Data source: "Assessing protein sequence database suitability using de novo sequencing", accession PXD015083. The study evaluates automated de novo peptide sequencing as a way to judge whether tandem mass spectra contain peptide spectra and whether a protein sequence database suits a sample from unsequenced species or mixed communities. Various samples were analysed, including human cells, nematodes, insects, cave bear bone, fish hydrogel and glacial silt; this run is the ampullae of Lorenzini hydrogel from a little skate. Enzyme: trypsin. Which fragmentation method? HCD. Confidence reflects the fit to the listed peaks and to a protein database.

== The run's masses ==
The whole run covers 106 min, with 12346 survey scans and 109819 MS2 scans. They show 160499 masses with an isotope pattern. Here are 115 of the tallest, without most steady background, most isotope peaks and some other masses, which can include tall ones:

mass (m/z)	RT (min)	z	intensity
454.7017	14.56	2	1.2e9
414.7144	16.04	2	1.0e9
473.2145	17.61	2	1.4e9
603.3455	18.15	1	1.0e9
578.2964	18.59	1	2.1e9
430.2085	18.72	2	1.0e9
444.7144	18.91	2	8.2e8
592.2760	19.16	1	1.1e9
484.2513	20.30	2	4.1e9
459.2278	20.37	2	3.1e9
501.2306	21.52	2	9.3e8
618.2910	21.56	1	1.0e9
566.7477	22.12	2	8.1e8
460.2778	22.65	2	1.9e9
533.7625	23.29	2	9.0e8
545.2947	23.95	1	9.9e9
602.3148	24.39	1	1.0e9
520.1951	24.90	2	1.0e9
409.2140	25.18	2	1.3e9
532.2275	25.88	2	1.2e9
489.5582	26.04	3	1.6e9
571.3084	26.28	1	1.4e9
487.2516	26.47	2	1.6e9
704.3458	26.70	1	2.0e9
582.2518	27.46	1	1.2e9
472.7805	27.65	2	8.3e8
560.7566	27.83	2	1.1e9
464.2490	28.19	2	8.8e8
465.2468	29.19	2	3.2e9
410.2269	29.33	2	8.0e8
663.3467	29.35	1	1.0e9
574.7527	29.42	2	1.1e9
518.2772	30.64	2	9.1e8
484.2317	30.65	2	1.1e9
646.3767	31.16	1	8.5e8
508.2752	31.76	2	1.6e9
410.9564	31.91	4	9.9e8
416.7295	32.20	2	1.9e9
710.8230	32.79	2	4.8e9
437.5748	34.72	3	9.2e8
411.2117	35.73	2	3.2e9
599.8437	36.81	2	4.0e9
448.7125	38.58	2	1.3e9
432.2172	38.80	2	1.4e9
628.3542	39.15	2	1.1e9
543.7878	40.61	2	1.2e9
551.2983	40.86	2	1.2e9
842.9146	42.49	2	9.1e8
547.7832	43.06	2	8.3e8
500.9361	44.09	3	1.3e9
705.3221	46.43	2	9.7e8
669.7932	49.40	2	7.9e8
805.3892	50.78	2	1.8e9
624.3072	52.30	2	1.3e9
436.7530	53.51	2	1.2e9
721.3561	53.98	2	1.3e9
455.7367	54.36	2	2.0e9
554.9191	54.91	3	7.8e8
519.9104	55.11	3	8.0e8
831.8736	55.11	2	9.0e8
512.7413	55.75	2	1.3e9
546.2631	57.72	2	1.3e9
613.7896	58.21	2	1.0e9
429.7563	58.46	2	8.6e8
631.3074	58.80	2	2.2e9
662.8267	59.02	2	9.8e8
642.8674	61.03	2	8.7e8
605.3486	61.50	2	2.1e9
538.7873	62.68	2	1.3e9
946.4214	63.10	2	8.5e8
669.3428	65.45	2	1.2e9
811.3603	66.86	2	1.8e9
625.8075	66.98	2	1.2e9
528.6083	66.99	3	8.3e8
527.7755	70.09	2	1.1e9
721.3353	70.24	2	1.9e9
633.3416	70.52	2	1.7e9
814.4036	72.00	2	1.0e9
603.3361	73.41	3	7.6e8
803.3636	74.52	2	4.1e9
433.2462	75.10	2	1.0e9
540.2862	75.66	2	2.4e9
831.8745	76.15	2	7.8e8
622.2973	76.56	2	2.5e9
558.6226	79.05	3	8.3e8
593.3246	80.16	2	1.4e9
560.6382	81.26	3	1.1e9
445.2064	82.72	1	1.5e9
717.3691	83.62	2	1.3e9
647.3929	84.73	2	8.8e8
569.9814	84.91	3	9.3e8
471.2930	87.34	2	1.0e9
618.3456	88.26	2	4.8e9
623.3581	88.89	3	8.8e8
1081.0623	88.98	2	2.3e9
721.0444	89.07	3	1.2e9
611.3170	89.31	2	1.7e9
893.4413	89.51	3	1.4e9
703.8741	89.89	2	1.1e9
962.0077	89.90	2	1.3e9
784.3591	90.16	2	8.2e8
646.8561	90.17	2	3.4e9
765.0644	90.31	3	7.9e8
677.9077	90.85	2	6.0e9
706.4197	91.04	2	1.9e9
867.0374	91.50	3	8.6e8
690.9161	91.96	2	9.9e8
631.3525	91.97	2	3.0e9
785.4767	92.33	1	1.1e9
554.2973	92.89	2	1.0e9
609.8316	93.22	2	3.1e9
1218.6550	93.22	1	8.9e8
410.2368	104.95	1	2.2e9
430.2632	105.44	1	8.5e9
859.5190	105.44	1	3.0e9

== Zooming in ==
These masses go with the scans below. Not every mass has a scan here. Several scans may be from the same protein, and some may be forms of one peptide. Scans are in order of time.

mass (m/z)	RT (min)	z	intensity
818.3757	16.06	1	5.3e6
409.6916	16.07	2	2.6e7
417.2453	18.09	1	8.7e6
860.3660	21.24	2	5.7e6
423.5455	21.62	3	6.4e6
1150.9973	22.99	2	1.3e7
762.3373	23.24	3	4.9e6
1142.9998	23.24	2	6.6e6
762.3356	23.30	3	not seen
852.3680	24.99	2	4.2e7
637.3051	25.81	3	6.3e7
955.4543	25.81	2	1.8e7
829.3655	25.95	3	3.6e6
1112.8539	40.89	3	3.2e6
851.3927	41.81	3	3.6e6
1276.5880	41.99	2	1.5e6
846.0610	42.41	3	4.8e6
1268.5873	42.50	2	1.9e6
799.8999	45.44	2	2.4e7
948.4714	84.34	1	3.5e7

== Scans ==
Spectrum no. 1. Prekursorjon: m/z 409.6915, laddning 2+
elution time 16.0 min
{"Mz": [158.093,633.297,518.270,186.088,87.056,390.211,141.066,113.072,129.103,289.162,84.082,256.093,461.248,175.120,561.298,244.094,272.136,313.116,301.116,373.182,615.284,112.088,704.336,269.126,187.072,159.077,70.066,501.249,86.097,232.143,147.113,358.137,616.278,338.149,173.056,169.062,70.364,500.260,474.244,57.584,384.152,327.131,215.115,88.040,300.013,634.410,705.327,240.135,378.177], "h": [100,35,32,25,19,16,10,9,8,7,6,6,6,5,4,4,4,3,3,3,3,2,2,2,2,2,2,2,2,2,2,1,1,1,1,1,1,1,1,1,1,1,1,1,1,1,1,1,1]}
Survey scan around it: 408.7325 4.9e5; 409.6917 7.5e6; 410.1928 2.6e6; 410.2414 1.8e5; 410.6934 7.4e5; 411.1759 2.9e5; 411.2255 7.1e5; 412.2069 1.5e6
Ranked matches: {"[Carbamidomethyl]-GADGATGGR": "strong"}
Peak assignments: 87.056 (a1) | 88.040 (D immonium) | 112.088 (R-NH3 immonium) | 141.066 (internal TG-H2O) | 158.093 (a2) | 159.077 (internal TG) | 173.056 (internal DG) | 175.120 (y1) | 186.088 (b2) | 187.072 (internal AD) | 215.115 (y2-NH3) | 232.143 (y2) | 244.094 (internal ADG) | 272.136 (y3-NH3) | 289.162 (y3) | 301.116 (b3) | 358.137 (b4) | 373.182 (y4-NH3) | 390.211 (y4) | 461.248 (y5) | 500.260 (y6-H2O) | 518.270 (y6) | 615.284 (y7-H2O) | 633.297 (y7) | 704.336 (y8)

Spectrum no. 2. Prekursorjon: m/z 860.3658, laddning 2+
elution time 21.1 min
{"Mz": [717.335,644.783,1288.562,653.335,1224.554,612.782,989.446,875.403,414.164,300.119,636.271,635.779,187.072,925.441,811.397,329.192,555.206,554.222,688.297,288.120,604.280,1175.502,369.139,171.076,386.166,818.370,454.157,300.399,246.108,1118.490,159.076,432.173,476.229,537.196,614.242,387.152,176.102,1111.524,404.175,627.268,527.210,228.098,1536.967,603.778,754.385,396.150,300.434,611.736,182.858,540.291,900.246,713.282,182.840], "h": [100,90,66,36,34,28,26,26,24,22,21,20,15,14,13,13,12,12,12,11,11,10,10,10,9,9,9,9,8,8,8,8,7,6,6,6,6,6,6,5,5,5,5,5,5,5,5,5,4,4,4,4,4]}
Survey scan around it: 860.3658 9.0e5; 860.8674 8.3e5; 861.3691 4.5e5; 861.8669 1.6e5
Ranked matches: {"GETGSP[Oxidation]GENGTP[Oxidation]GAM[Oxidation]GPR": "strong"}
Peak assignments: 159.076 (a2) | 171.076 (internal P[Oxidation]G) | 187.072 (b2) | 228.098 (internal TGS-H2O) | 246.108 (internal TGS) | 288.120 (b3) | 300.119 (internal P[Oxidation]GE) | 329.192 (y3) | 386.166 (internal NGTP[Oxidation]) | 387.152 (internal SP[Oxidation]GE) | 404.175 (a5) | 414.164 (b5-H2O) | 432.173 (b5) | 476.229 (y4) | 527.210 (b6-H2O) | 540.291 (y6-CH4SO) | 604.280 (y6) | 612.782 (y13-CH4SO^2+) | 635.779 (y13-H2O^2+) | 636.271 (y13-NH3^2+) | 644.783 (y13^2+) | 653.335 (y7-CH4SO) | 688.297 (y14^2+) | 713.282 (b8-H2O) | 717.335 (y7) | 754.385 (y8-CH4SO) | 875.403 (y9) | 989.446 (y10) | 1118.490 (y11) | 1175.502 (y12) | 1224.554 (y13-CH4SO) | 1288.562 (y13)

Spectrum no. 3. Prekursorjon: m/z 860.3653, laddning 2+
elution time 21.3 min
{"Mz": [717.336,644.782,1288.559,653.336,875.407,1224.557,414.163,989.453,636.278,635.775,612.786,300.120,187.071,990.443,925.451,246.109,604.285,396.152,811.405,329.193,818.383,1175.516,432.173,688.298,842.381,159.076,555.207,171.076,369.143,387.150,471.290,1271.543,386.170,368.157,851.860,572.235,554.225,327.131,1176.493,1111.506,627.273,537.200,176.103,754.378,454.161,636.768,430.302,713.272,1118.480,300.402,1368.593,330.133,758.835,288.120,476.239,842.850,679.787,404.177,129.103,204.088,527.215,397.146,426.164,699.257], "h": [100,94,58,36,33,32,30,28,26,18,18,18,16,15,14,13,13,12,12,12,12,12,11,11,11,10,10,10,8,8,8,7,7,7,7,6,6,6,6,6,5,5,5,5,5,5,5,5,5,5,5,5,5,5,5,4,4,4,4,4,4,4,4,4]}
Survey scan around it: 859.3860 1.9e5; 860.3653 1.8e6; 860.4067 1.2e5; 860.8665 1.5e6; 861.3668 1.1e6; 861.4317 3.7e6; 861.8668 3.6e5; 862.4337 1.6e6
Same precursor as scan 2 and at about the same time. Shared peaks include that scan's y7, y9, y10, y11, y12, y13, y13^2+ and y14^2+.
Ranked matches: {"GETGSP[Oxidation]GENGTP[Oxidation]GAM[Oxidation]GPR": "strong"}
Peak assignments: 159.076 (a2) | 171.076 (internal P[Oxidation]G) | 187.071 (b2) | 246.109 (internal TGS) | 288.120 (b3) | 300.120 (internal P[Oxidation]GE) | 327.131 (b4-H2O) | 329.193 (y3) | 386.170 (internal NGTP[Oxidation]) | 387.150 (internal SP[Oxidation]GE) | 404.177 (a5) | 414.163 (b5-H2O) | 432.173 (b5) | 527.215 (b6-H2O) | 572.235 (internal P[Oxidation]GENGT) | 604.285 (y6) | 612.786 (y13-CH4SO^2+) | 635.775 (y13-H2O^2+) | 636.278 (y13-NH3^2+) | 644.782 (y13^2+) | 653.336 (y7-CH4SO) | 679.787 (y14-NH3^2+) | 688.298 (y14^2+) | 713.272 (b8-H2O) | 717.336 (y7) | 811.405 (y9-CH4SO) | 818.383 (y8) | 851.860 (prec-NH3^2+) | 875.407 (y9) | 925.451 (y10-CH4SO) | 989.453 (y10) | 1118.480 (y11) | 1175.516 (y12) | 1224.557 (y13-CH4SO) | 1271.543 (y13-NH3) | 1288.559 (y13)

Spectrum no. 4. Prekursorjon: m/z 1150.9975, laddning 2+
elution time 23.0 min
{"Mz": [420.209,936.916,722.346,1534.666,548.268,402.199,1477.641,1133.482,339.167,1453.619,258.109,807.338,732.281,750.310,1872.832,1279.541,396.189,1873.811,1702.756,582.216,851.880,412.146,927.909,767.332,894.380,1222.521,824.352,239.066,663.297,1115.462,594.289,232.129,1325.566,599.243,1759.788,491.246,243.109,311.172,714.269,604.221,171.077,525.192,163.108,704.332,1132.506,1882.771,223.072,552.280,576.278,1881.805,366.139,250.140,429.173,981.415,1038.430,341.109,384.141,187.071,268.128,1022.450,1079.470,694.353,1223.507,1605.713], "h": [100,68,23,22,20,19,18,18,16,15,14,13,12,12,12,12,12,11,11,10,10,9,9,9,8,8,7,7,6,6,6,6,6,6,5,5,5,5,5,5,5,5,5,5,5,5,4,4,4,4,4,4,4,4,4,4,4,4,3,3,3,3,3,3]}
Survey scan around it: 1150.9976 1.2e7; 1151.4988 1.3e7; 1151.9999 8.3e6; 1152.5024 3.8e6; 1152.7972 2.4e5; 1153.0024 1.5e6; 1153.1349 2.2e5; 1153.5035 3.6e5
Ranked matches: unidentified

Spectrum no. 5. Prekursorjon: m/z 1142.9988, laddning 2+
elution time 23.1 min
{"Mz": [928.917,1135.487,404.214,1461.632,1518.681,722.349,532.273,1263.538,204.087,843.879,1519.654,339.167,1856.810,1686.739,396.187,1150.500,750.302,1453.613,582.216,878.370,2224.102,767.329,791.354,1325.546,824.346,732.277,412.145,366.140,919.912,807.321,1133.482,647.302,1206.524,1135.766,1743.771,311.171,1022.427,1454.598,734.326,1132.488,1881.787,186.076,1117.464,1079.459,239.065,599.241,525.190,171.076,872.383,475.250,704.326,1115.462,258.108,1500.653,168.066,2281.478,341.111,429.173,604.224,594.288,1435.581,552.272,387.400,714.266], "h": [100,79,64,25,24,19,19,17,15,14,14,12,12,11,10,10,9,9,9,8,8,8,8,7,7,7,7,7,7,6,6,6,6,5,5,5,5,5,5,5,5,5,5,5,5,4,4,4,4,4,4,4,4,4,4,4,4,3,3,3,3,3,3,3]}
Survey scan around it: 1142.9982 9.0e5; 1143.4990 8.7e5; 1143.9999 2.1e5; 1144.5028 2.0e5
Ranked matches: {"GEAGNP[Oxidation]GPAGPTGAP[Oxidation]GSSGSDGAP[Oxidation]GSK": "moderate"}
Peak assignments: 171.076 (internal P[Oxidation]G) | 258.108 (b3) | 339.167 (internal P[Oxidation]GPA) | 396.187 (internal P[Oxidation]GPAG) | 404.214 (y4) | 412.145 (b5-NH3) | 429.173 (b5) | 475.250 (y5) | 525.190 (b6-NH3) | 532.273 (y6) | 582.216 (b7-NH3) | 599.241 (b7) | 647.302 (y7) | 734.326 (y8) | 750.302 (b9-NH3) | 767.329 (b9) | 791.354 (y9) | 807.321 (b10-NH3) | 824.346 (b10) | 843.879 (y20^2+) | 872.383 (y21^2+) | 878.370 (y10) | 919.912 (y22-H2O^2+) | 928.917 (y22^2+) | 1022.427 (y12) | 1079.459 (b13) | 1117.464 (y13-H2O) | 1132.488 (b14-H2O) | 1133.482 (b14-NH3) | 1135.487 (y13) | 1150.500 (b14) | 1206.524 (y14) | 1263.538 (b15) | 1461.632 (y17) | 1500.653 (y18-H2O) | 1518.681 (y18) | 1686.739 (y20) | 1743.771 (y21) | 1856.810 (y22) | 1881.787 (b23)

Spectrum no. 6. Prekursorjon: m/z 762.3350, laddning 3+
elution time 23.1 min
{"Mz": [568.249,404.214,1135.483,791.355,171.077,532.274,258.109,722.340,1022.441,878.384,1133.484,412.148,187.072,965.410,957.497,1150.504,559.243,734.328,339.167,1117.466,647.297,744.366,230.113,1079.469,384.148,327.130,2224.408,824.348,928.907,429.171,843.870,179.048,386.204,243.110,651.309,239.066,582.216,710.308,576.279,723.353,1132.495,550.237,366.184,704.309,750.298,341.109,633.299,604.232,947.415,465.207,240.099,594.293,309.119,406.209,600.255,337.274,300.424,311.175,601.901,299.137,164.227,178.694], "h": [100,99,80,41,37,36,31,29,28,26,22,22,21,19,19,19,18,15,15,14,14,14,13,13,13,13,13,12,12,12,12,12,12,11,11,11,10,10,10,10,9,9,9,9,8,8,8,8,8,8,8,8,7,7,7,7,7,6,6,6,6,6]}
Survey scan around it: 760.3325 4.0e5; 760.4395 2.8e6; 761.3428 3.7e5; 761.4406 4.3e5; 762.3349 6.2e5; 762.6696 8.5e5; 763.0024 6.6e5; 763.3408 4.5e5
Ranked matches: {"GEAGNP[Oxidation]GPAGPTGAP[Oxidation]GSSGSDGAP[Oxidation]GSK": "moderate"}
Peak assignments: 171.077 (internal P[Oxidation]G) | 187.072 (b2) | 230.113 (a3) | 240.099 (b3-H2O) | 243.110 (internal AGN) | 258.109 (b3) | 339.167 (internal P[Oxidation]GPA) | 386.204 (y4-H2O) | 404.214 (y4) | 412.148 (b5-NH3) | 429.171 (b5) | 532.274 (y6) | 559.243 (y13-H2O^2+) | 568.249 (y13^2+) | 582.216 (b7-NH3) | 647.297 (y7) | 734.328 (y8) | 750.298 (b9-NH3) | 791.355 (y9) | 824.348 (b10) | 843.870 (y20^2+) | 878.384 (y10) | 928.907 (y22^2+) | 947.415 (y11-H2O) | 965.410 (y11) | 1022.441 (b12) | 1079.469 (b13) | 1117.466 (y13-H2O) | 1132.495 (b14-H2O) | 1133.484 (b14-NH3) | 1135.483 (y13) | 1150.504 (b14)

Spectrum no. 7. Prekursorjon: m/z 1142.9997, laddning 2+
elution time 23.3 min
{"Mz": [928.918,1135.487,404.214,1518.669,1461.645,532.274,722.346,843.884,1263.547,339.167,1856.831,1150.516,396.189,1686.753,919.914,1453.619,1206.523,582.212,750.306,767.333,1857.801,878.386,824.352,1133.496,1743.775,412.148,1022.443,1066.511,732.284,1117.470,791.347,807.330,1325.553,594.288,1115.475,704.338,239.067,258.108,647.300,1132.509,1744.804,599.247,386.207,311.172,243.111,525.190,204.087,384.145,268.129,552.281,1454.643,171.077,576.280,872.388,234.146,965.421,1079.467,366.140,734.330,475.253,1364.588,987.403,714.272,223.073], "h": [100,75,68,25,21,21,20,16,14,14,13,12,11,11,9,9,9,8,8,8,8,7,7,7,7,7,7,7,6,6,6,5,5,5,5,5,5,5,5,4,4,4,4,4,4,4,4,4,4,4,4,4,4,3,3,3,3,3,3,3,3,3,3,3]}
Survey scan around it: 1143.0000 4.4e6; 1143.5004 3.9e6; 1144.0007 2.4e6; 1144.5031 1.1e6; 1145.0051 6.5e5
Ranked matches: {"GEAGNP[Oxidation]GPAGPTGAP[Oxidation]GSSGSDGAP[Oxidation]GSK": "moderate"}
Peak assignments: 171.077 (internal P[Oxidation]G) | 234.146 (y2) | 243.111 (internal AGN) | 258.108 (b3) | 268.129 (internal P[Oxidation]GP) | 339.167 (internal P[Oxidation]GPA) | 386.207 (y4-H2O) | 396.189 (internal P[Oxidation]GPAG) | 404.214 (y4) | 412.148 (b5-NH3) | 475.253 (y5) | 525.190 (b6-NH3) | 532.274 (y6) | 582.212 (b7-NH3) | 599.247 (b7) | 647.300 (y7) | 734.330 (y8) | 750.306 (b9-NH3) | 767.333 (b9) | 791.347 (y9) | 807.330 (b10-NH3) | 824.352 (b10) | 843.884 (y20^2+) | 872.388 (y21^2+) | 878.386 (y10) | 919.914 (y22-H2O^2+) | 928.918 (y22^2+) | 965.421 (y11) | 1022.443 (b12) | 1079.467 (b13) | 1117.470 (y13-H2O) | 1132.509 (b14-H2O) | 1133.496 (b14-NH3) | 1135.487 (y13) | 1150.516 (b14) | 1206.523 (y14) | 1263.547 (b15) | 1364.588 (y16) | 1461.645 (y17) | 1518.669 (y18) | 1686.753 (y20) | 1743.775 (y21) | 1856.831 (y22)

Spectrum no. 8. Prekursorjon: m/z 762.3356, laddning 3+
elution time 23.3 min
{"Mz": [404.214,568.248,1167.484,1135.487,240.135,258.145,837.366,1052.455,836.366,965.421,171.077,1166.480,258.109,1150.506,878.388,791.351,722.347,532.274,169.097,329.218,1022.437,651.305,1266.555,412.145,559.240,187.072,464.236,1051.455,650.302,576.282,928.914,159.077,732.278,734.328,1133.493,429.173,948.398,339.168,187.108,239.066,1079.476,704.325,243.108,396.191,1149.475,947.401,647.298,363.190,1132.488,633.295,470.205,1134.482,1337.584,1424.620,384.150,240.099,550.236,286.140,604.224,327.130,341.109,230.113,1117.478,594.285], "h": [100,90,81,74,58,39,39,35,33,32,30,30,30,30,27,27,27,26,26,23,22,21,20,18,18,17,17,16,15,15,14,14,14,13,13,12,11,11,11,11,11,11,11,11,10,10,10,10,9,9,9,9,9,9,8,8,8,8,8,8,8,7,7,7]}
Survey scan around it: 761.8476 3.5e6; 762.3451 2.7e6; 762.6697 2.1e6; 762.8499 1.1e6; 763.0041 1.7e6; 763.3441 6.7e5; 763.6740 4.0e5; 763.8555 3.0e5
Ranked matches: {"GEAGNP[Oxidation]GPAGPTGAP[Oxidation]GSSGSDGAP[Oxidation]GSK": "weak"}
Peak assignments: 159.077 (a2) | 169.097 (internal PA) | 171.077 (internal P[Oxidation]G) | 187.072 (b2) | 230.113 (a3) | 240.099 (b3-H2O) | 243.108 (internal AGN) | 258.109 (b3) | 339.168 (internal P[Oxidation]GPA) | 396.191 (internal P[Oxidation]GPAG) | 404.214 (y4) | 412.145 (b5-NH3) | 429.173 (b5) | 532.274 (y6) | 559.240 (y13-H2O^2+) | 568.248 (y13^2+) | 647.298 (y7) | 734.328 (y8) | 791.351 (y9) | 878.388 (y10) | 928.914 (y22^2+) | 947.401 (y11-H2O) | 948.398 (y11-NH3) | 965.421 (y11) | 1079.476 (b13) | 1117.478 (y13-H2O) | 1132.488 (b14-H2O) | 1133.493 (b14-NH3) | 1135.487 (y13) | 1150.506 (b14)

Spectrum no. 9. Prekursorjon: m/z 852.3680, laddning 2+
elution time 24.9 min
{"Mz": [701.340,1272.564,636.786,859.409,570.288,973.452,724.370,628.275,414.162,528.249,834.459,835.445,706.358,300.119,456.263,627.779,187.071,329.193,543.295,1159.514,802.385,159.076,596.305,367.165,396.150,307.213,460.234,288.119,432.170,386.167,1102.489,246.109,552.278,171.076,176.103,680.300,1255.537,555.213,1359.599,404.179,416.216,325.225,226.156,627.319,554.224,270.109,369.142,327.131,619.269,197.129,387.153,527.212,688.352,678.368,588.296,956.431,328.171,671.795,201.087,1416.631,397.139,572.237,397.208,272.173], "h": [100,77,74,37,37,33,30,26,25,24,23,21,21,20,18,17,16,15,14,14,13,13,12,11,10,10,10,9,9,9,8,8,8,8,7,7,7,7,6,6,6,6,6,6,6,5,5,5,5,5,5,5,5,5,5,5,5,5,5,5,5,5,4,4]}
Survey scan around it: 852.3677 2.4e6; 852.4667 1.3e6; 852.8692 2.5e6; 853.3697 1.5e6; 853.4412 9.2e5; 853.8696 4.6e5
Relative to scan 3, this peptide measures about 15.99 Da lighter. The peaks in common include that scan's b2, b3, b5 and y3. Shifted by that mass: that scan's y6 to 588.296, y7 to 701.340, y8 to 802.385, y9 to 859.409, y10 to 973.452.
Ranked matches: {"GETGSP[Oxidation]GENGTP[Oxidation]GAMGPR": "strong"}
Peak assignments: 159.076 (a2) | 171.076 (internal P[Oxidation]G) | 187.071 (b2) | 201.087 (internal SP[Oxidation]) | 246.109 (internal TGS) | 270.109 (b3-H2O) | 272.173 (y2) | 288.119 (b3) | 300.119 (internal P[Oxidation]GE) | 327.131 (b4-H2O) | 329.193 (y3) | 386.167 (internal NGTP[Oxidation]) | 387.153 (internal SP[Oxidation]GE) | 404.179 (a5) | 414.162 (b5-H2O) | 432.170 (b5) | 460.234 (y4) | 527.212 (b6-H2O) | 588.296 (y6) | 627.779 (y13-H2O^2+) | 628.275 (y13-NH3^2+) | 636.786 (y13^2+) | 671.795 (y14-NH3^2+) | 680.300 (y14^2+) | 701.340 (y7) | 802.385 (y8) | 859.409 (y9) | 956.431 (y10-NH3) | 973.452 (y10) | 1102.489 (y11) | 1159.514 (y12) | 1255.537 (y13-NH3) | 1272.564 (y13) | 1359.599 (y14) | 1416.631 (y15)

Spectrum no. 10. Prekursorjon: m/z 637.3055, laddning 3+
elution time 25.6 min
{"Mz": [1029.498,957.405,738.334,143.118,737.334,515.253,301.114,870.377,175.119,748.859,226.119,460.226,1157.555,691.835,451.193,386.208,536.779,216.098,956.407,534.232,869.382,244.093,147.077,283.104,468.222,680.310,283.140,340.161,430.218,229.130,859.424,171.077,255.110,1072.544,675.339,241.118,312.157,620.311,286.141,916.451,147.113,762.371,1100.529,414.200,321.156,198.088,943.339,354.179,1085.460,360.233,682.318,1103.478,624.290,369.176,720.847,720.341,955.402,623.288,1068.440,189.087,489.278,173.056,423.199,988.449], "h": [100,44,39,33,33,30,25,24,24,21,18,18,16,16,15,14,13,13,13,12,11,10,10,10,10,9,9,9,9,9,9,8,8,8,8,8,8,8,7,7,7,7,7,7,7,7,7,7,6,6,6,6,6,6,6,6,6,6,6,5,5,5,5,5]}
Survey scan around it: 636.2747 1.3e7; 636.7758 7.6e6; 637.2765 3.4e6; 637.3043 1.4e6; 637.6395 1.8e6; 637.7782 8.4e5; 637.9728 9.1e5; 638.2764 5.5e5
Ranked matches: {"GDAGIGGPQGAP[Oxidation]GPSGEEGKR": "strong"}
Peak assignments: 171.077 (internal P[Oxidation]G) | 173.056 (b2) | 175.119 (y1) | 216.098 (a3) | 226.119 (internal PQ) | 244.093 (b3) | 283.104 (b4-H2O) | 283.140 (internal GPQ) | 301.114 (b4) | 340.161 (internal GGPQ) | 354.179 (internal PQGA) | 360.233 (y3) | 414.200 (b5) | 430.218 (y8^2+) | 489.278 (y4) | 515.253 (y10^2+) | 675.339 (y6) | 691.835 (y14^2+) | 720.341 (y15^2+) | 720.847 (y15^2+ isotope) | 748.859 (y16^2+) | 762.371 (y7) | 859.424 (y8) | 916.451 (y9) | 1029.498 (y10) | 1100.529 (y11) | 1157.555 (y12)

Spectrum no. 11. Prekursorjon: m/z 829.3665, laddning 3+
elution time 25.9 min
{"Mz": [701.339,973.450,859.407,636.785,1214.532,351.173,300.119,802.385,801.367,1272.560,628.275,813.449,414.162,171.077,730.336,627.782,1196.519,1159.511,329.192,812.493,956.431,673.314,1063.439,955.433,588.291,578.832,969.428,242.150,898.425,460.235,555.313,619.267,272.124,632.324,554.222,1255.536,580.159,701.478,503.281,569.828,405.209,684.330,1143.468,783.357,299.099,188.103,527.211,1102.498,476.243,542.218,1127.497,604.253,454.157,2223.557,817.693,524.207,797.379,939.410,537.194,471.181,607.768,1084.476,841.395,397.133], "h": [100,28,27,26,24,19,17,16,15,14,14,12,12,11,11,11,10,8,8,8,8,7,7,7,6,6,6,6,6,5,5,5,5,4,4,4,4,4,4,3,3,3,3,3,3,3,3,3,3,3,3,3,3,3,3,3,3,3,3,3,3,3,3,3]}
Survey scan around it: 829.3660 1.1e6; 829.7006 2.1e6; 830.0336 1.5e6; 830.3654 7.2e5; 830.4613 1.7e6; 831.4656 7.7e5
Compared with scan 9, this peptide measures about 782.36 Da heavier. The peaks in common include scan 9's y7, y8, y9, y10, y11, y12, y13 and y13^2+. Shifted by that mass: scan 9's b2 to 969.428 (b11 here), b5 to 1214.532 (b14 here).
Ranked matches: {"GDSGPAGP[Oxidation]KGETGSP[Oxidation]GENGTP[Oxidation]GAMGPR": "weak"}
Peak assignments: 171.077 (internal GP[Oxidation]) | 242.150 (internal P[Oxidation]K) | 272.124 (internal GTP[Oxidation]) | 299.099 (b4-H2O) | 300.119 (internal P[Oxidation]GE) | 329.192 (y3) | 351.173 (y7^2+) | 414.162 (b5) | 460.235 (y4) | 471.181 (internal P[Oxidation]GENG) | 524.207 (b7-H2O) | 542.218 (b7) | 588.291 (y6) | 607.768 (b14^2+) | 627.782 (y13-H2O^2+) | 628.275 (y13-NH3^2+) | 636.785 (y13^2+) | 701.339 (y7) | 783.357 (b9) | 802.385 (y8) | 841.395 (y9-H2O) | 859.407 (y9) | 955.433 (y10-H2O) | 956.431 (y10-NH3) | 969.428 (b11) | 973.450 (y10) | 1084.476 (y11-H2O) | 1102.498 (y11) | 1127.497 (b13) | 1159.511 (y12) | 1196.519 (b14-H2O) | 1214.532 (b14) | 1255.536 (y13-NH3) | 1272.560 (y13)

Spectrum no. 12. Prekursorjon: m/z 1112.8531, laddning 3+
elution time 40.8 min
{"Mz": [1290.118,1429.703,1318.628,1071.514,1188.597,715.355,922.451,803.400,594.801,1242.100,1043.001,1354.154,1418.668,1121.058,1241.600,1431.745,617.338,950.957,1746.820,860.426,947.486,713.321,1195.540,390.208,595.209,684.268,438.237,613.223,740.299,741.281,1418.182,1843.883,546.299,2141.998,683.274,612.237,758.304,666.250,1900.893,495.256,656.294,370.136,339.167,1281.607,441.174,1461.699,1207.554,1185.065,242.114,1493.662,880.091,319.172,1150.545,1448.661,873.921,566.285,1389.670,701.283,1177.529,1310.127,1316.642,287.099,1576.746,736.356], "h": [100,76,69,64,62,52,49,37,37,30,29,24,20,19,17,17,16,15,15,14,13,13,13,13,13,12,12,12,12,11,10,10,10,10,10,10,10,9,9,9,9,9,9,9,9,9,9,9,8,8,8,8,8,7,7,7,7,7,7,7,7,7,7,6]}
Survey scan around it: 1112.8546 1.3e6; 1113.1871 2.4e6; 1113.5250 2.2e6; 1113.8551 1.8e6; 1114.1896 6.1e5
Ranked matches: {"GNDGASGAAGPP[Oxidation]GAVGPSGP[Oxidation]P[Oxidation]GFP[Oxidation]GAP[Oxidation]GAKGEAGVAGSR": "weak"}
Peak assignments: 242.114 (internal P[Oxidation]GA) | 287.099 (b3) | 319.172 (y3) | 339.167 (internal AGPP[Oxidation]) | 390.208 (y4) | 495.256 (internal PP[Oxidation]GAVG) | 546.299 (y6) | 612.237 (b8-H2O) | 613.223 (b8-NH3) | 617.338 (y7) | 683.274 (b9-H2O) | 701.283 (b9) | 740.299 (b10-H2O) | 741.281 (b10-NH3) | 758.304 (b10) | 803.400 (y9) | 922.451 (y20^2+) | 950.957 (y21^2+) | 1043.001 (y23^2+) | 1071.514 (y24^2+) | 1121.058 (y25^2+) | 1177.529 (b15-H2O) | 1185.065 (y27^2+) | 1195.540 (b15) | 1241.600 (y28^2+) | 1242.100 (y28^2+ isotope) | 1281.607 (y29-NH3^2+) | 1290.118 (y29^2+) | 1310.127 (y30-NH3^2+) | 1318.628 (y30^2+) | 1354.154 (y31^2+) | 1389.670 (y32^2+) | 1418.182 (y33^2+) | 1461.699 (y34^2+) | 1493.662 (b19) | 1843.883 (y20) | 1900.893 (y21) | 2141.998 (y24)

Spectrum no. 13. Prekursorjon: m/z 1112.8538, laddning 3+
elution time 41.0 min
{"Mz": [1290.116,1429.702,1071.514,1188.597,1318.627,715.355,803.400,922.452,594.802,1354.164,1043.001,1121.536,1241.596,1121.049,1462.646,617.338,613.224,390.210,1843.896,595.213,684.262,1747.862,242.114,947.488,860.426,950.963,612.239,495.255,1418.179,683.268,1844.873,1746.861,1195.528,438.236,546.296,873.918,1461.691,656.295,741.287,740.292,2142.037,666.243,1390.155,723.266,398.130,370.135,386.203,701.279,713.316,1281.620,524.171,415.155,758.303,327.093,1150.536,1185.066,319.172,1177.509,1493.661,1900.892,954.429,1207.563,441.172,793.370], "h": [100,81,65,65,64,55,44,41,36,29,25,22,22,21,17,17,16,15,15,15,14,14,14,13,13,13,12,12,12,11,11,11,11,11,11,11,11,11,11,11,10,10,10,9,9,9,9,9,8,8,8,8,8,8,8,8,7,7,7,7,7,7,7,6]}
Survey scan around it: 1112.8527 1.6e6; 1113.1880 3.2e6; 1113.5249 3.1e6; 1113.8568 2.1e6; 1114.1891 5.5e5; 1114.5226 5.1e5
Ranked matches: {"GNDGASGAAGPP[Oxidation]GAVGPSGP[Oxidation]P[Oxidation]GFP[Oxidation]GAP[Oxidation]GAKGEAGVAGSR": "weak"}
Peak assignments: 242.114 (internal P[Oxidation]GA) | 319.172 (y3) | 327.093 (b4-NH3) | 386.203 (internal AKGE) | 390.210 (y4) | 398.130 (b5-NH3) | 415.155 (b5) | 438.236 (internal PP[Oxidation]GAV) | 495.255 (internal PP[Oxidation]GAVG) | 546.296 (y6) | 612.239 (b8-H2O) | 613.224 (b8-NH3) | 617.338 (y7) | 683.268 (b9-H2O) | 684.262 (b9-NH3) | 701.279 (b9) | 740.292 (b10-H2O) | 741.287 (b10-NH3) | 758.303 (b10) | 803.400 (y9) | 922.452 (y20^2+) | 950.963 (y21^2+) | 1043.001 (y23^2+) | 1071.514 (y24^2+) | 1121.049 (y25^2+) | 1177.509 (b15-H2O) | 1185.066 (y27^2+) | 1195.528 (b15) | 1241.596 (y28^2+) | 1281.620 (y29-NH3^2+) | 1290.116 (y29^2+) | 1318.627 (y30^2+) | 1354.164 (y31^2+) | 1418.179 (y33^2+) | 1461.691 (y34^2+) | 1493.661 (b19) | 1843.896 (y20) | 1900.892 (y21) | 2142.037 (y24)

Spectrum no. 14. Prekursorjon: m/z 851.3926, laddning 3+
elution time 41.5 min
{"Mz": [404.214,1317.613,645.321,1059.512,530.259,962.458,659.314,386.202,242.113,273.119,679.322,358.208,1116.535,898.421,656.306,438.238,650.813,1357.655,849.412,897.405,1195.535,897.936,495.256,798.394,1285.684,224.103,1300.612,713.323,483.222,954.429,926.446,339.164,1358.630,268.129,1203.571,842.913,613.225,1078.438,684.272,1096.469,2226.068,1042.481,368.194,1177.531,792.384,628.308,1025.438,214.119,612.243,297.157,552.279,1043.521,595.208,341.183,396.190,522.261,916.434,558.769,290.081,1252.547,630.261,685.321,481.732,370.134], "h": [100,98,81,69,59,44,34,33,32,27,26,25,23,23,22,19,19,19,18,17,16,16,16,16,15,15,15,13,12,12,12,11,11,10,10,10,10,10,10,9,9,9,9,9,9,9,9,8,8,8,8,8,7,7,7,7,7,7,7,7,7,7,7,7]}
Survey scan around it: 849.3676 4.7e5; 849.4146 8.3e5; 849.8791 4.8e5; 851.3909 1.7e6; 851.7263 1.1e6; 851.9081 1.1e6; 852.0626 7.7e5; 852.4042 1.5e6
Ranked matches: {"GNDGASGAAGPP[Oxidation]GAVGPSGP[Oxidation]P[Oxidation]GFP[Oxidation]GAP[Oxidation]GAK": "weak"}
Peak assignments: 242.113 (internal P[Oxidation]GA) | 268.129 (internal GPP[Oxidation]) | 273.119 (internal GASG) | 297.157 (internal AAGP) | 339.164 (internal AGPP[Oxidation]) | 341.183 (internal P[Oxidation]GAV) | 438.238 (internal PP[Oxidation]GAV) | 483.222 (internal P[Oxidation]GAP[Oxidation]GA) | 495.256 (internal PP[Oxidation]GAVG) | 530.259 (y11^2+) | 558.769 (y12^2+) | 612.243 (b8-H2O) | 613.225 (b8-NH3) | 650.813 (y14^2+) | 679.322 (y15^2+) | 849.412 (y19^2+) | 897.936 (y20^2+) | 926.446 (y21^2+) | 1025.438 (b13) | 1042.481 (y11-NH3) | 1059.512 (y11) | 1096.469 (b14) | 1116.535 (y12) | 1177.531 (b15-H2O) | 1195.535 (b15) | 1203.571 (y13) | 1252.547 (b16) | 1300.612 (y14) | 1357.655 (y15)

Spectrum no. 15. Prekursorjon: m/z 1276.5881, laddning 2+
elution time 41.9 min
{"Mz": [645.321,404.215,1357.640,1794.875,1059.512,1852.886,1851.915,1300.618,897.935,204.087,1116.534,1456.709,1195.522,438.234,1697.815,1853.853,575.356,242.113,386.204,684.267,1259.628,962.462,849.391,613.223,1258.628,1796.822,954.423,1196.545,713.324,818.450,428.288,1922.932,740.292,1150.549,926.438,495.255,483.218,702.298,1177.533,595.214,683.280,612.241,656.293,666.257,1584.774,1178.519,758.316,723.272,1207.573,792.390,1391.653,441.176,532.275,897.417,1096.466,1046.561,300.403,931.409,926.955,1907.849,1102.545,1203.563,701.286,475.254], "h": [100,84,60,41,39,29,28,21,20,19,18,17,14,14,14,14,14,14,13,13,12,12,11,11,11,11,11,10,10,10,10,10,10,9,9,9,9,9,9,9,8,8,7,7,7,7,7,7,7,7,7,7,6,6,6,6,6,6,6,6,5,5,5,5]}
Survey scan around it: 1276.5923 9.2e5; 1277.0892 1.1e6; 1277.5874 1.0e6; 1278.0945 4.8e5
Ranked matches: {"GNDGASGAAGPP[Oxidation]GAVGPSGP[Oxidation]P[Oxidation]GFP[Oxidation]GAP[Oxidation]GAK": "weak"}
Peak assignments: 242.113 (internal P[Oxidation]GA) | 438.234 (internal PP[Oxidation]GAV) | 483.218 (internal P[Oxidation]GAP[Oxidation]GA) | 495.255 (internal PP[Oxidation]GAVG) | 612.241 (b8-H2O) | 613.223 (b8-NH3) | 683.280 (b9-H2O) | 684.267 (b9-NH3) | 701.286 (b9) | 740.292 (b10-H2O) | 758.316 (b10) | 897.935 (y20^2+) | 926.438 (y21^2+) | 1059.512 (y11) | 1096.466 (b14) | 1116.534 (y12) | 1177.533 (b15-H2O) | 1178.519 (b15-NH3) | 1195.522 (b15) | 1203.563 (y13) | 1300.618 (y14) | 1357.640 (y15) | 1456.709 (y16) | 1584.774 (y18) | 1697.815 (y19) | 1794.875 (y20) | 1851.915 (y21) | 1922.932 (y22)

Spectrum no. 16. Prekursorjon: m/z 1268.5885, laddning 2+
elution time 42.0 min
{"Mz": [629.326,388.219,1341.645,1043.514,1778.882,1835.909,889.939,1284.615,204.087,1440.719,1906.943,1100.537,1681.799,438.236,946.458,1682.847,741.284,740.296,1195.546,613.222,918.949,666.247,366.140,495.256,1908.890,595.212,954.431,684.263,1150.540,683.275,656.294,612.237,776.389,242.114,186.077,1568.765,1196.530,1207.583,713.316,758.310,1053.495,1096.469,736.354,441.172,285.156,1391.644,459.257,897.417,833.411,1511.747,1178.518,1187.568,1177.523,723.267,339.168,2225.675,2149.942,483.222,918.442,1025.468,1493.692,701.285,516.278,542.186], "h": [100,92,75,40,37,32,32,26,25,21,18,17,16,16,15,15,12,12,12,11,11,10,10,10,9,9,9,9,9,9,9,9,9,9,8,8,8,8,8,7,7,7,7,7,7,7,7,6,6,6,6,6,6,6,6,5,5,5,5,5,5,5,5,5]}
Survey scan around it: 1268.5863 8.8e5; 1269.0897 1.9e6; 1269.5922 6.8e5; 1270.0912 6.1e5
Ranked matches: {"GNDGASGAAGPP[Oxidation]GAVGPSGPP[Oxidation]GFP[Oxidation]GAP[Oxidation]GAK": "moderate"}
Peak assignments: 242.114 (internal P[Oxidation]GA) | 285.156 (internal GAVG) | 339.168 (internal AGPP[Oxidation]) | 388.219 (y4) | 438.236 (internal PP[Oxidation]GAV) | 459.257 (y5) | 483.222 (internal P[Oxidation]GAP[Oxidation]GA) | 495.256 (internal PP[Oxidation]GAVG) | 516.278 (y6) | 542.186 (b7-NH3) | 612.237 (b8-H2O) | 613.222 (b8-NH3) | 629.326 (y7) | 683.275 (b9-H2O) | 684.263 (b9-NH3) | 701.285 (b9) | 740.296 (b10-H2O) | 741.284 (b10-NH3) | 758.310 (b10) | 776.389 (y8) | 833.411 (y9) | 889.939 (y20^2+) | 918.442 (y21^2+) | 918.949 (y21^2+ isotope) | 946.458 (y10) | 1043.514 (y11) | 1096.469 (b14) | 1100.537 (y12) | 1177.523 (b15-H2O) | 1178.518 (b15-NH3) | 1187.568 (y13) | 1195.546 (b15) | 1284.615 (y14) | 1341.645 (y15) | 1440.719 (y16) | 1511.747 (y17) | 1568.765 (y18) | 1681.799 (y19) | 1778.882 (y20) | 1835.909 (y21) | 1906.943 (y22)

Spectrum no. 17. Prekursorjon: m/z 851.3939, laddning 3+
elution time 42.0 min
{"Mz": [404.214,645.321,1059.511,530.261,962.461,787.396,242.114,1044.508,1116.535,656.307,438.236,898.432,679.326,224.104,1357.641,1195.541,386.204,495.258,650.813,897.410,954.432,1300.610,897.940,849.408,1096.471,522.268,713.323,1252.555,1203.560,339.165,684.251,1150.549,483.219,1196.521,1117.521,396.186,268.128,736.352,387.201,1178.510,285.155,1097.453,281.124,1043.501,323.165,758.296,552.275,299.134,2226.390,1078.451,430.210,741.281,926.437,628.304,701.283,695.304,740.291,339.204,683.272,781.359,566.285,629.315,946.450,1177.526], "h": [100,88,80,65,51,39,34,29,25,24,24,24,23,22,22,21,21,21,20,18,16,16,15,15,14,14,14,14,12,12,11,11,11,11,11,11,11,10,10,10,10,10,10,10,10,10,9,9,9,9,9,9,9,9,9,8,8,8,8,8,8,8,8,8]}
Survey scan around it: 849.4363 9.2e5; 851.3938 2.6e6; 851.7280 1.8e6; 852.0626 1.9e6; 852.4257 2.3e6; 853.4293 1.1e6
Ranked matches: {"GNDGASGAAGPP[Oxidation]GAVGPSGP[Oxidation]P[Oxidation]GFP[Oxidation]GAP[Oxidation]GAK": "weak"}
Peak assignments: 242.114 (internal P[Oxidation]GA) | 268.128 (internal GPP[Oxidation]) | 285.155 (internal GAVG) | 299.134 (internal GPSG) | 339.165 (internal AGPP[Oxidation]) | 438.236 (internal PP[Oxidation]GAV) | 483.219 (internal P[Oxidation]GAP[Oxidation]GA) | 495.258 (internal PP[Oxidation]GAVG) | 530.261 (y11^2+) | 629.315 (y7) | 650.813 (y14^2+) | 679.326 (y15^2+) | 683.272 (b9-H2O) | 684.251 (b9-NH3) | 701.283 (b9) | 740.291 (b10-H2O) | 741.281 (b10-NH3) | 758.296 (b10) | 849.408 (y19^2+) | 897.940 (y20^2+) | 926.437 (y21^2+) | 946.450 (y10) | 1059.511 (y11) | 1078.451 (b14-H2O) | 1096.471 (b14) | 1116.535 (y12) | 1177.526 (b15-H2O) | 1178.510 (b15-NH3) | 1195.541 (b15) | 1203.560 (y13) | 1252.555 (b16) | 1300.610 (y14) | 1357.641 (y15)

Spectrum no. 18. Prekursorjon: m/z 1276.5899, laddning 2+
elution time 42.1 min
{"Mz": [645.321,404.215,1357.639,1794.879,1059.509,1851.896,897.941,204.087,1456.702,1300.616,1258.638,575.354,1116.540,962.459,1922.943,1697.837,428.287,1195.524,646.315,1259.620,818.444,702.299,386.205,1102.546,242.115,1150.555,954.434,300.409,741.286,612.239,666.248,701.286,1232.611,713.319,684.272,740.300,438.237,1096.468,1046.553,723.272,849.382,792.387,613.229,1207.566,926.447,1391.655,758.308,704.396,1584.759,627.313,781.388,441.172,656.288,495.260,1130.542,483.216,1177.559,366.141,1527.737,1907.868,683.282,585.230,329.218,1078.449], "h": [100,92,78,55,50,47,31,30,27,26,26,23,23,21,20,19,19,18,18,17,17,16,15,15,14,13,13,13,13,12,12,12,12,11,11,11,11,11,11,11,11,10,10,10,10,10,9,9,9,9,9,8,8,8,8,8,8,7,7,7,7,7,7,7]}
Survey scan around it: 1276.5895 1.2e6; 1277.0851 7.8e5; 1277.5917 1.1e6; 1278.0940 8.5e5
Ranked matches: {"GNDGASGAAGPP[Oxidation]GAVGPSGP[Oxidation]P[Oxidation]GFP[Oxidation]GAP[Oxidation]GAK": "weak"}
Peak assignments: 242.115 (internal P[Oxidation]GA) | 438.237 (internal PP[Oxidation]GAV) | 495.260 (internal PP[Oxidation]GAVG) | 612.239 (b8-H2O) | 613.229 (b8-NH3) | 683.282 (b9-H2O) | 684.272 (b9-NH3) | 701.286 (b9) | 740.300 (b10-H2O) | 741.286 (b10-NH3) | 758.308 (b10) | 897.941 (y20^2+) | 926.447 (y21^2+) | 1059.509 (y11) | 1078.449 (b14-H2O) | 1096.468 (b14) | 1116.540 (y12) | 1195.524 (b15) | 1300.616 (y14) | 1357.639 (y15) | 1456.702 (y16) | 1527.737 (y17) | 1584.759 (y18) | 1697.837 (y19) | 1794.879 (y20) | 1851.896 (y21) | 1922.943 (y22)

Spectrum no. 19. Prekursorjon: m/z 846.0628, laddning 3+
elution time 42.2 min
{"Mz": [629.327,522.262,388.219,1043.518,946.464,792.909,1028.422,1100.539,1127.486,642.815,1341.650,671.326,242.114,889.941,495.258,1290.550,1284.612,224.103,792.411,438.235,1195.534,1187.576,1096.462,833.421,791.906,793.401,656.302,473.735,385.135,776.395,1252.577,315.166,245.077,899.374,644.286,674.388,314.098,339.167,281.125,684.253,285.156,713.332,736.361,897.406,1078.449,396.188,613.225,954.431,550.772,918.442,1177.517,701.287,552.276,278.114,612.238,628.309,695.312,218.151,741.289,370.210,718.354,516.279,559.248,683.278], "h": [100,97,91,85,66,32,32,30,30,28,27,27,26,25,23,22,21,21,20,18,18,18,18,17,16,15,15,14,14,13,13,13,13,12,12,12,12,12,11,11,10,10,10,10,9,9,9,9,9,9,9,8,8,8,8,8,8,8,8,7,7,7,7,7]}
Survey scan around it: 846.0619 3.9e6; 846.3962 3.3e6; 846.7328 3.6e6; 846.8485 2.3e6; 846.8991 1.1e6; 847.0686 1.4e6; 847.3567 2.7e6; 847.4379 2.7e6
Ranked matches: {"GNDGASGAAGPP[Oxidation]GAVGPSGPP[Oxidation]GFP[Oxidation]GAP[Oxidation]GAK": "moderate"}
Peak assignments: 218.151 (y2) | 242.114 (internal P[Oxidation]GA) | 285.156 (internal GAVG) | 315.166 (y7^2+) | 339.167 (internal AGPP[Oxidation]) | 370.210 (y4-H2O) | 388.219 (y4) | 438.235 (internal PP[Oxidation]GAV) | 473.735 (y10^2+) | 495.258 (internal PP[Oxidation]GAVG) | 516.279 (y6) | 522.262 (y11^2+) | 550.772 (y12^2+) | 559.248 (internal P[Oxidation]GFP[Oxidation]GA) | 612.238 (b8-H2O) | 613.225 (b8-NH3) | 629.327 (y7) | 642.815 (y14^2+) | 671.326 (y15^2+) | 683.278 (b9-H2O) | 684.253 (b9-NH3) | 701.287 (b9) | 741.289 (b10-NH3) | 776.395 (y8) | 833.421 (y9) | 889.941 (y20^2+) | 918.442 (y21^2+) | 946.464 (y10) | 1043.518 (y11) | 1078.449 (b14-H2O) | 1096.462 (b14) | 1100.539 (y12) | 1177.517 (b15-H2O) | 1187.576 (y13) | 1195.534 (b15) | 1284.612 (y14) | 1341.650 (y15)

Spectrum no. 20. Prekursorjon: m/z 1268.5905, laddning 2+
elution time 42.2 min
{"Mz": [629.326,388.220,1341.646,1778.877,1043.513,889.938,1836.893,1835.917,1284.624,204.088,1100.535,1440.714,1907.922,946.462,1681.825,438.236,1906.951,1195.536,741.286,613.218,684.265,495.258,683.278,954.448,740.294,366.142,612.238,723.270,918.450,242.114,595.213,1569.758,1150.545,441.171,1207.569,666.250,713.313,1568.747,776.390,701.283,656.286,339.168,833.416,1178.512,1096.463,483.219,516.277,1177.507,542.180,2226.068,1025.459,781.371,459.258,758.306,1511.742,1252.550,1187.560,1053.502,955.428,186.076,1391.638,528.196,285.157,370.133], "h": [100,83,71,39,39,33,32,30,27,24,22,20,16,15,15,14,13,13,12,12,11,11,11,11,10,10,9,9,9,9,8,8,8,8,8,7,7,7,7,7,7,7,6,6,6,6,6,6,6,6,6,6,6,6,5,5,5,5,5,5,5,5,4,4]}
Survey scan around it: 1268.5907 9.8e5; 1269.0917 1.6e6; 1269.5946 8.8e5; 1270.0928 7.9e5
Ranked matches: {"GNDGASGAAGPP[Oxidation]GAVGPSGPP[Oxidation]GFP[Oxidation]GAP[Oxidation]GAK": "moderate"}
Peak assignments: 242.114 (internal P[Oxidation]GA) | 285.157 (internal GAVG) | 339.168 (internal AGPP[Oxidation]) | 388.220 (y4) | 438.236 (internal PP[Oxidation]GAV) | 459.258 (y5) | 483.219 (internal P[Oxidation]GAP[Oxidation]GA) | 495.258 (internal PP[Oxidation]GAVG) | 516.277 (y6) | 542.180 (b7-NH3) | 612.238 (b8-H2O) | 613.218 (b8-NH3) | 629.326 (y7) | 683.278 (b9-H2O) | 684.265 (b9-NH3) | 701.283 (b9) | 740.294 (b10-H2O) | 741.286 (b10-NH3) | 758.306 (b10) | 776.390 (y8) | 833.416 (y9) | 889.938 (y20^2+) | 918.450 (y21^2+) | 946.462 (y10) | 1043.513 (y11) | 1096.463 (b14) | 1100.535 (y12) | 1177.507 (b15-H2O) | 1178.512 (b15-NH3) | 1187.560 (y13) | 1195.536 (b15) | 1252.550 (b16) | 1284.624 (y14) | 1341.646 (y15) | 1440.714 (y16) | 1511.742 (y17) | 1681.825 (y19) | 1778.877 (y20) | 1906.951 (y22)

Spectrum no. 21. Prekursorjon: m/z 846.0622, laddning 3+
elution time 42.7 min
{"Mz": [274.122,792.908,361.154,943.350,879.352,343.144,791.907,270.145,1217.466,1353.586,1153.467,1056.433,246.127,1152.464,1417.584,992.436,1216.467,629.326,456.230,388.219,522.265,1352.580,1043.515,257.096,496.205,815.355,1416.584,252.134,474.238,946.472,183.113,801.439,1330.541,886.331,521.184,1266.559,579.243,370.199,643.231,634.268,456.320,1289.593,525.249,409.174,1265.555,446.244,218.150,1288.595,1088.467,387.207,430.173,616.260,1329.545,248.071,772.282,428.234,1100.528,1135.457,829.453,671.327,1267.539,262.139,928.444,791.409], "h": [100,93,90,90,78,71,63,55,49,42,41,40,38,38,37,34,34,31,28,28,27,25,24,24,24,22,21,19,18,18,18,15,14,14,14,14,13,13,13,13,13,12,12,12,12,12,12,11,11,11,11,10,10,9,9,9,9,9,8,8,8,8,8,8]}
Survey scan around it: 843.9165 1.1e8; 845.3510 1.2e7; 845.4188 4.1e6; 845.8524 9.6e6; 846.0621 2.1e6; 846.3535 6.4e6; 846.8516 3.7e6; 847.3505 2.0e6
Ranked matches: {"GNDGASGAAGPP[Oxidation]GAVGPSGPP[Oxidation]GFP[Oxidation]GAP[Oxidation]GAK": "very weak"}
Peak assignments: 218.150 (y2) | 388.219 (y4) | 522.265 (y11^2+) | 629.326 (y7) | 671.327 (y15^2+) | 946.472 (y10) | 1043.515 (y11) | 1100.528 (y12)

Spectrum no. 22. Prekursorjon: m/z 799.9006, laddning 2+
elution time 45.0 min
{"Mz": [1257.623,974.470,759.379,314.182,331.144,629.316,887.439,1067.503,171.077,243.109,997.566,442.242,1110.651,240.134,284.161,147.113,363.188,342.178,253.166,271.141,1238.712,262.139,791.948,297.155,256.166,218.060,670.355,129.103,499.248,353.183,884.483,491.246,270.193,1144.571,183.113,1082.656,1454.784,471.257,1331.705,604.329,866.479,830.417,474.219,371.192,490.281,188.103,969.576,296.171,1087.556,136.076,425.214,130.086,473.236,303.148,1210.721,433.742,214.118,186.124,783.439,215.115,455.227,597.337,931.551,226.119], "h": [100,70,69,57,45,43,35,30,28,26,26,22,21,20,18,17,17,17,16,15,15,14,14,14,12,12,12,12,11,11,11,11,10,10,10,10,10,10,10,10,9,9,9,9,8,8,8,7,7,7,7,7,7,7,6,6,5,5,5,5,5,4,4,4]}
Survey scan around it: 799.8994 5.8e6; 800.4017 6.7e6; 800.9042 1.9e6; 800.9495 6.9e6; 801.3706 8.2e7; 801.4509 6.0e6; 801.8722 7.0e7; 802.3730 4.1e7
Ranked matches: {"GGVGAP[Oxidation]GISGAP[Oxidation]GFP[Oxidation]GPR": "moderate"}
Peak assignments: 186.124 (a3) | 214.118 (b3) | 271.141 (b4) | 284.161 (internal P[Oxidation]GI) | 314.182 (a5) | 342.178 (b5) | 371.192 (internal P[Oxidation]GIS) | 425.214 (y4-NH3) | 442.242 (y4) | 455.227 (b6) | 499.248 (internal P[Oxidation]GISGA) | 629.316 (y13^2+) | 759.379 (y7) | 830.417 (y8) | 887.439 (y9) | 974.470 (y10) | 1087.556 (y11) | 1144.571 (y12) | 1257.623 (y13)

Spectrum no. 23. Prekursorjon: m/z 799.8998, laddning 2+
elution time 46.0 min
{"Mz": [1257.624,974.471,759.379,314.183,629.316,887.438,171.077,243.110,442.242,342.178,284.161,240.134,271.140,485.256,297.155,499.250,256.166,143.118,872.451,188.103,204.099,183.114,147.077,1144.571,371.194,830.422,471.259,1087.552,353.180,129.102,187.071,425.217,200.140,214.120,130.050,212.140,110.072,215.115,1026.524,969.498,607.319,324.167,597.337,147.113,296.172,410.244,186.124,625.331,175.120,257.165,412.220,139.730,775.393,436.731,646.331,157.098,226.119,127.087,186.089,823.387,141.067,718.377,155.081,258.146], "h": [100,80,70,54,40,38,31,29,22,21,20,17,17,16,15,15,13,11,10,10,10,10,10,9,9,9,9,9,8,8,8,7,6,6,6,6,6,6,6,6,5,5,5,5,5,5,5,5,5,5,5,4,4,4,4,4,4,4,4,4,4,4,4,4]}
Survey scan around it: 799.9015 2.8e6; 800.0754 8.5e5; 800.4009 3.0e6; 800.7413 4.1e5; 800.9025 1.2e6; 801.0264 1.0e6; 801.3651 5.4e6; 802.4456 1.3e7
Ranked matches: {"GGVGAP[Oxidation]GISGAP[Oxidation]GFP[Oxidation]GPR": "moderate"}
Peak assignments: 127.087 (internal GP-CO) | 129.102 (internal GV-CO) | 155.081 (internal GP) | 157.098 (internal GV) | 171.077 (internal P[Oxidation]G) | 175.120 (y1) | 186.124 (a3) | 214.120 (b3) | 240.134 (internal GIS-H2O) | 258.146 (internal GIS) | 271.140 (b4) | 284.161 (internal P[Oxidation]GI) | 314.183 (a5) | 324.167 (b5-H2O) | 342.178 (b5) | 371.194 (internal P[Oxidation]GIS) | 425.217 (y4-NH3) | 442.242 (y4) | 499.250 (internal P[Oxidation]GISGA) | 597.337 (a8) | 607.319 (b8-H2O) | 625.331 (b8) | 629.316 (y13^2+) | 646.331 (y6) | 759.379 (y7) | 830.422 (y8) | 887.438 (y9) | 974.471 (y10) | 1087.552 (y11) | 1144.571 (y12) | 1257.624 (y13)

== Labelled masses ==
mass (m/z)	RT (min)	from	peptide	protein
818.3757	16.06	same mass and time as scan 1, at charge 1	[Carbamidomethyl]-GADGATGGR	Col1a1
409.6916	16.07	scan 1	[Carbamidomethyl]-GADGATGGR	Col1a1
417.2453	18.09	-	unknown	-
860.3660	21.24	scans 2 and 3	GETGSP[Oxidation]GENGTP[Oxidation]GAM[Oxidation]GPR	Col1a1
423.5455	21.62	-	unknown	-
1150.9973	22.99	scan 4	unknown	-
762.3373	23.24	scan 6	GEAGNP[Oxidation]GPAGPTGAP[Oxidation]GSSGSDGAP[Oxidation]GSK (uncertain)	Col1a1, if the peptide is right
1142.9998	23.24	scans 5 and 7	GEAGNP[Oxidation]GPAGPTGAP[Oxidation]GSSGSDGAP[Oxidation]GSK (uncertain)	Col1a1, if the peptide is right
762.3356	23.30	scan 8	GEAGNP[Oxidation]GPAGPTGAP[Oxidation]GSSGSDGAP[Oxidation]GSK (uncertain)	Col1a1, if the peptide is right
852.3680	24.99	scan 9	GETGSP[Oxidation]GENGTP[Oxidation]GAMGPR	Col1a1
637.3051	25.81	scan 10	GDAGIGGPQGAP[Oxidation]GPSGEEGKR	Col1a1
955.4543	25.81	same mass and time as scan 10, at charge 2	GDAGIGGPQGAP[Oxidation]GPSGEEGKR	Col1a1
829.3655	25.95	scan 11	GDSGPAGP[Oxidation]KGETGSP[Oxidation]GENGTP[Oxidation]GAMGPR (uncertain)	Col1a1, if the peptide is right
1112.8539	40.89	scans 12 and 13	GNDGASGAAGPP[Oxidation]GAVGPSGP[Oxidation]P[Oxidation]GFP[Oxidation]GAP[Oxidation]GAKGEAGVAGSR (uncertain)	Col1a1, if the peptide is right
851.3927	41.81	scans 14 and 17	GNDGASGAAGPP[Oxidation]GAVGPSGP[Oxidation]P[Oxidation]GFP[Oxidation]GAP[Oxidation]GAK (only a guess)	Col1a1, if the peptide is right
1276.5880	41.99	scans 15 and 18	GNDGASGAAGPP[Oxidation]GAVGPSGP[Oxidation]P[Oxidation]GFP[Oxidation]GAP[Oxidation]GAK (only a guess)	Col1a1, if the peptide is right
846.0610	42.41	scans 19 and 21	GNDGASGAAGPP[Oxidation]GAVGPSGPP[Oxidation]GFP[Oxidation]GAP[Oxidation]GAK (uncertain)	Col1a1, if the peptide is right
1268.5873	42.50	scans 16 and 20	GNDGASGAAGPP[Oxidation]GAVGPSGPP[Oxidation]GFP[Oxidation]GAP[Oxidation]GAK (uncertain)	Col1a1, if the peptide is right
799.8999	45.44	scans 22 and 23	GGVGAP[Oxidation]GISGAP[Oxidation]GFP[Oxidation]GPR (uncertain)	Col1a1, if the peptide is right
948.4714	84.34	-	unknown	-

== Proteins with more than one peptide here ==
- Scans 1, 2, 3, 9 and 10: 3 peptides of Col1a1 (Col1a1, D0PQG1, Leucoraja erinaceus). These scans cover residues 219-236, 294-302 and 381-401 of its 664 residues. Scans 5, 6, 7, 8, 11, 12, 13, 14, 15, 16, 17, 18, 19, 20, 21, 22 and 23 may belong here too.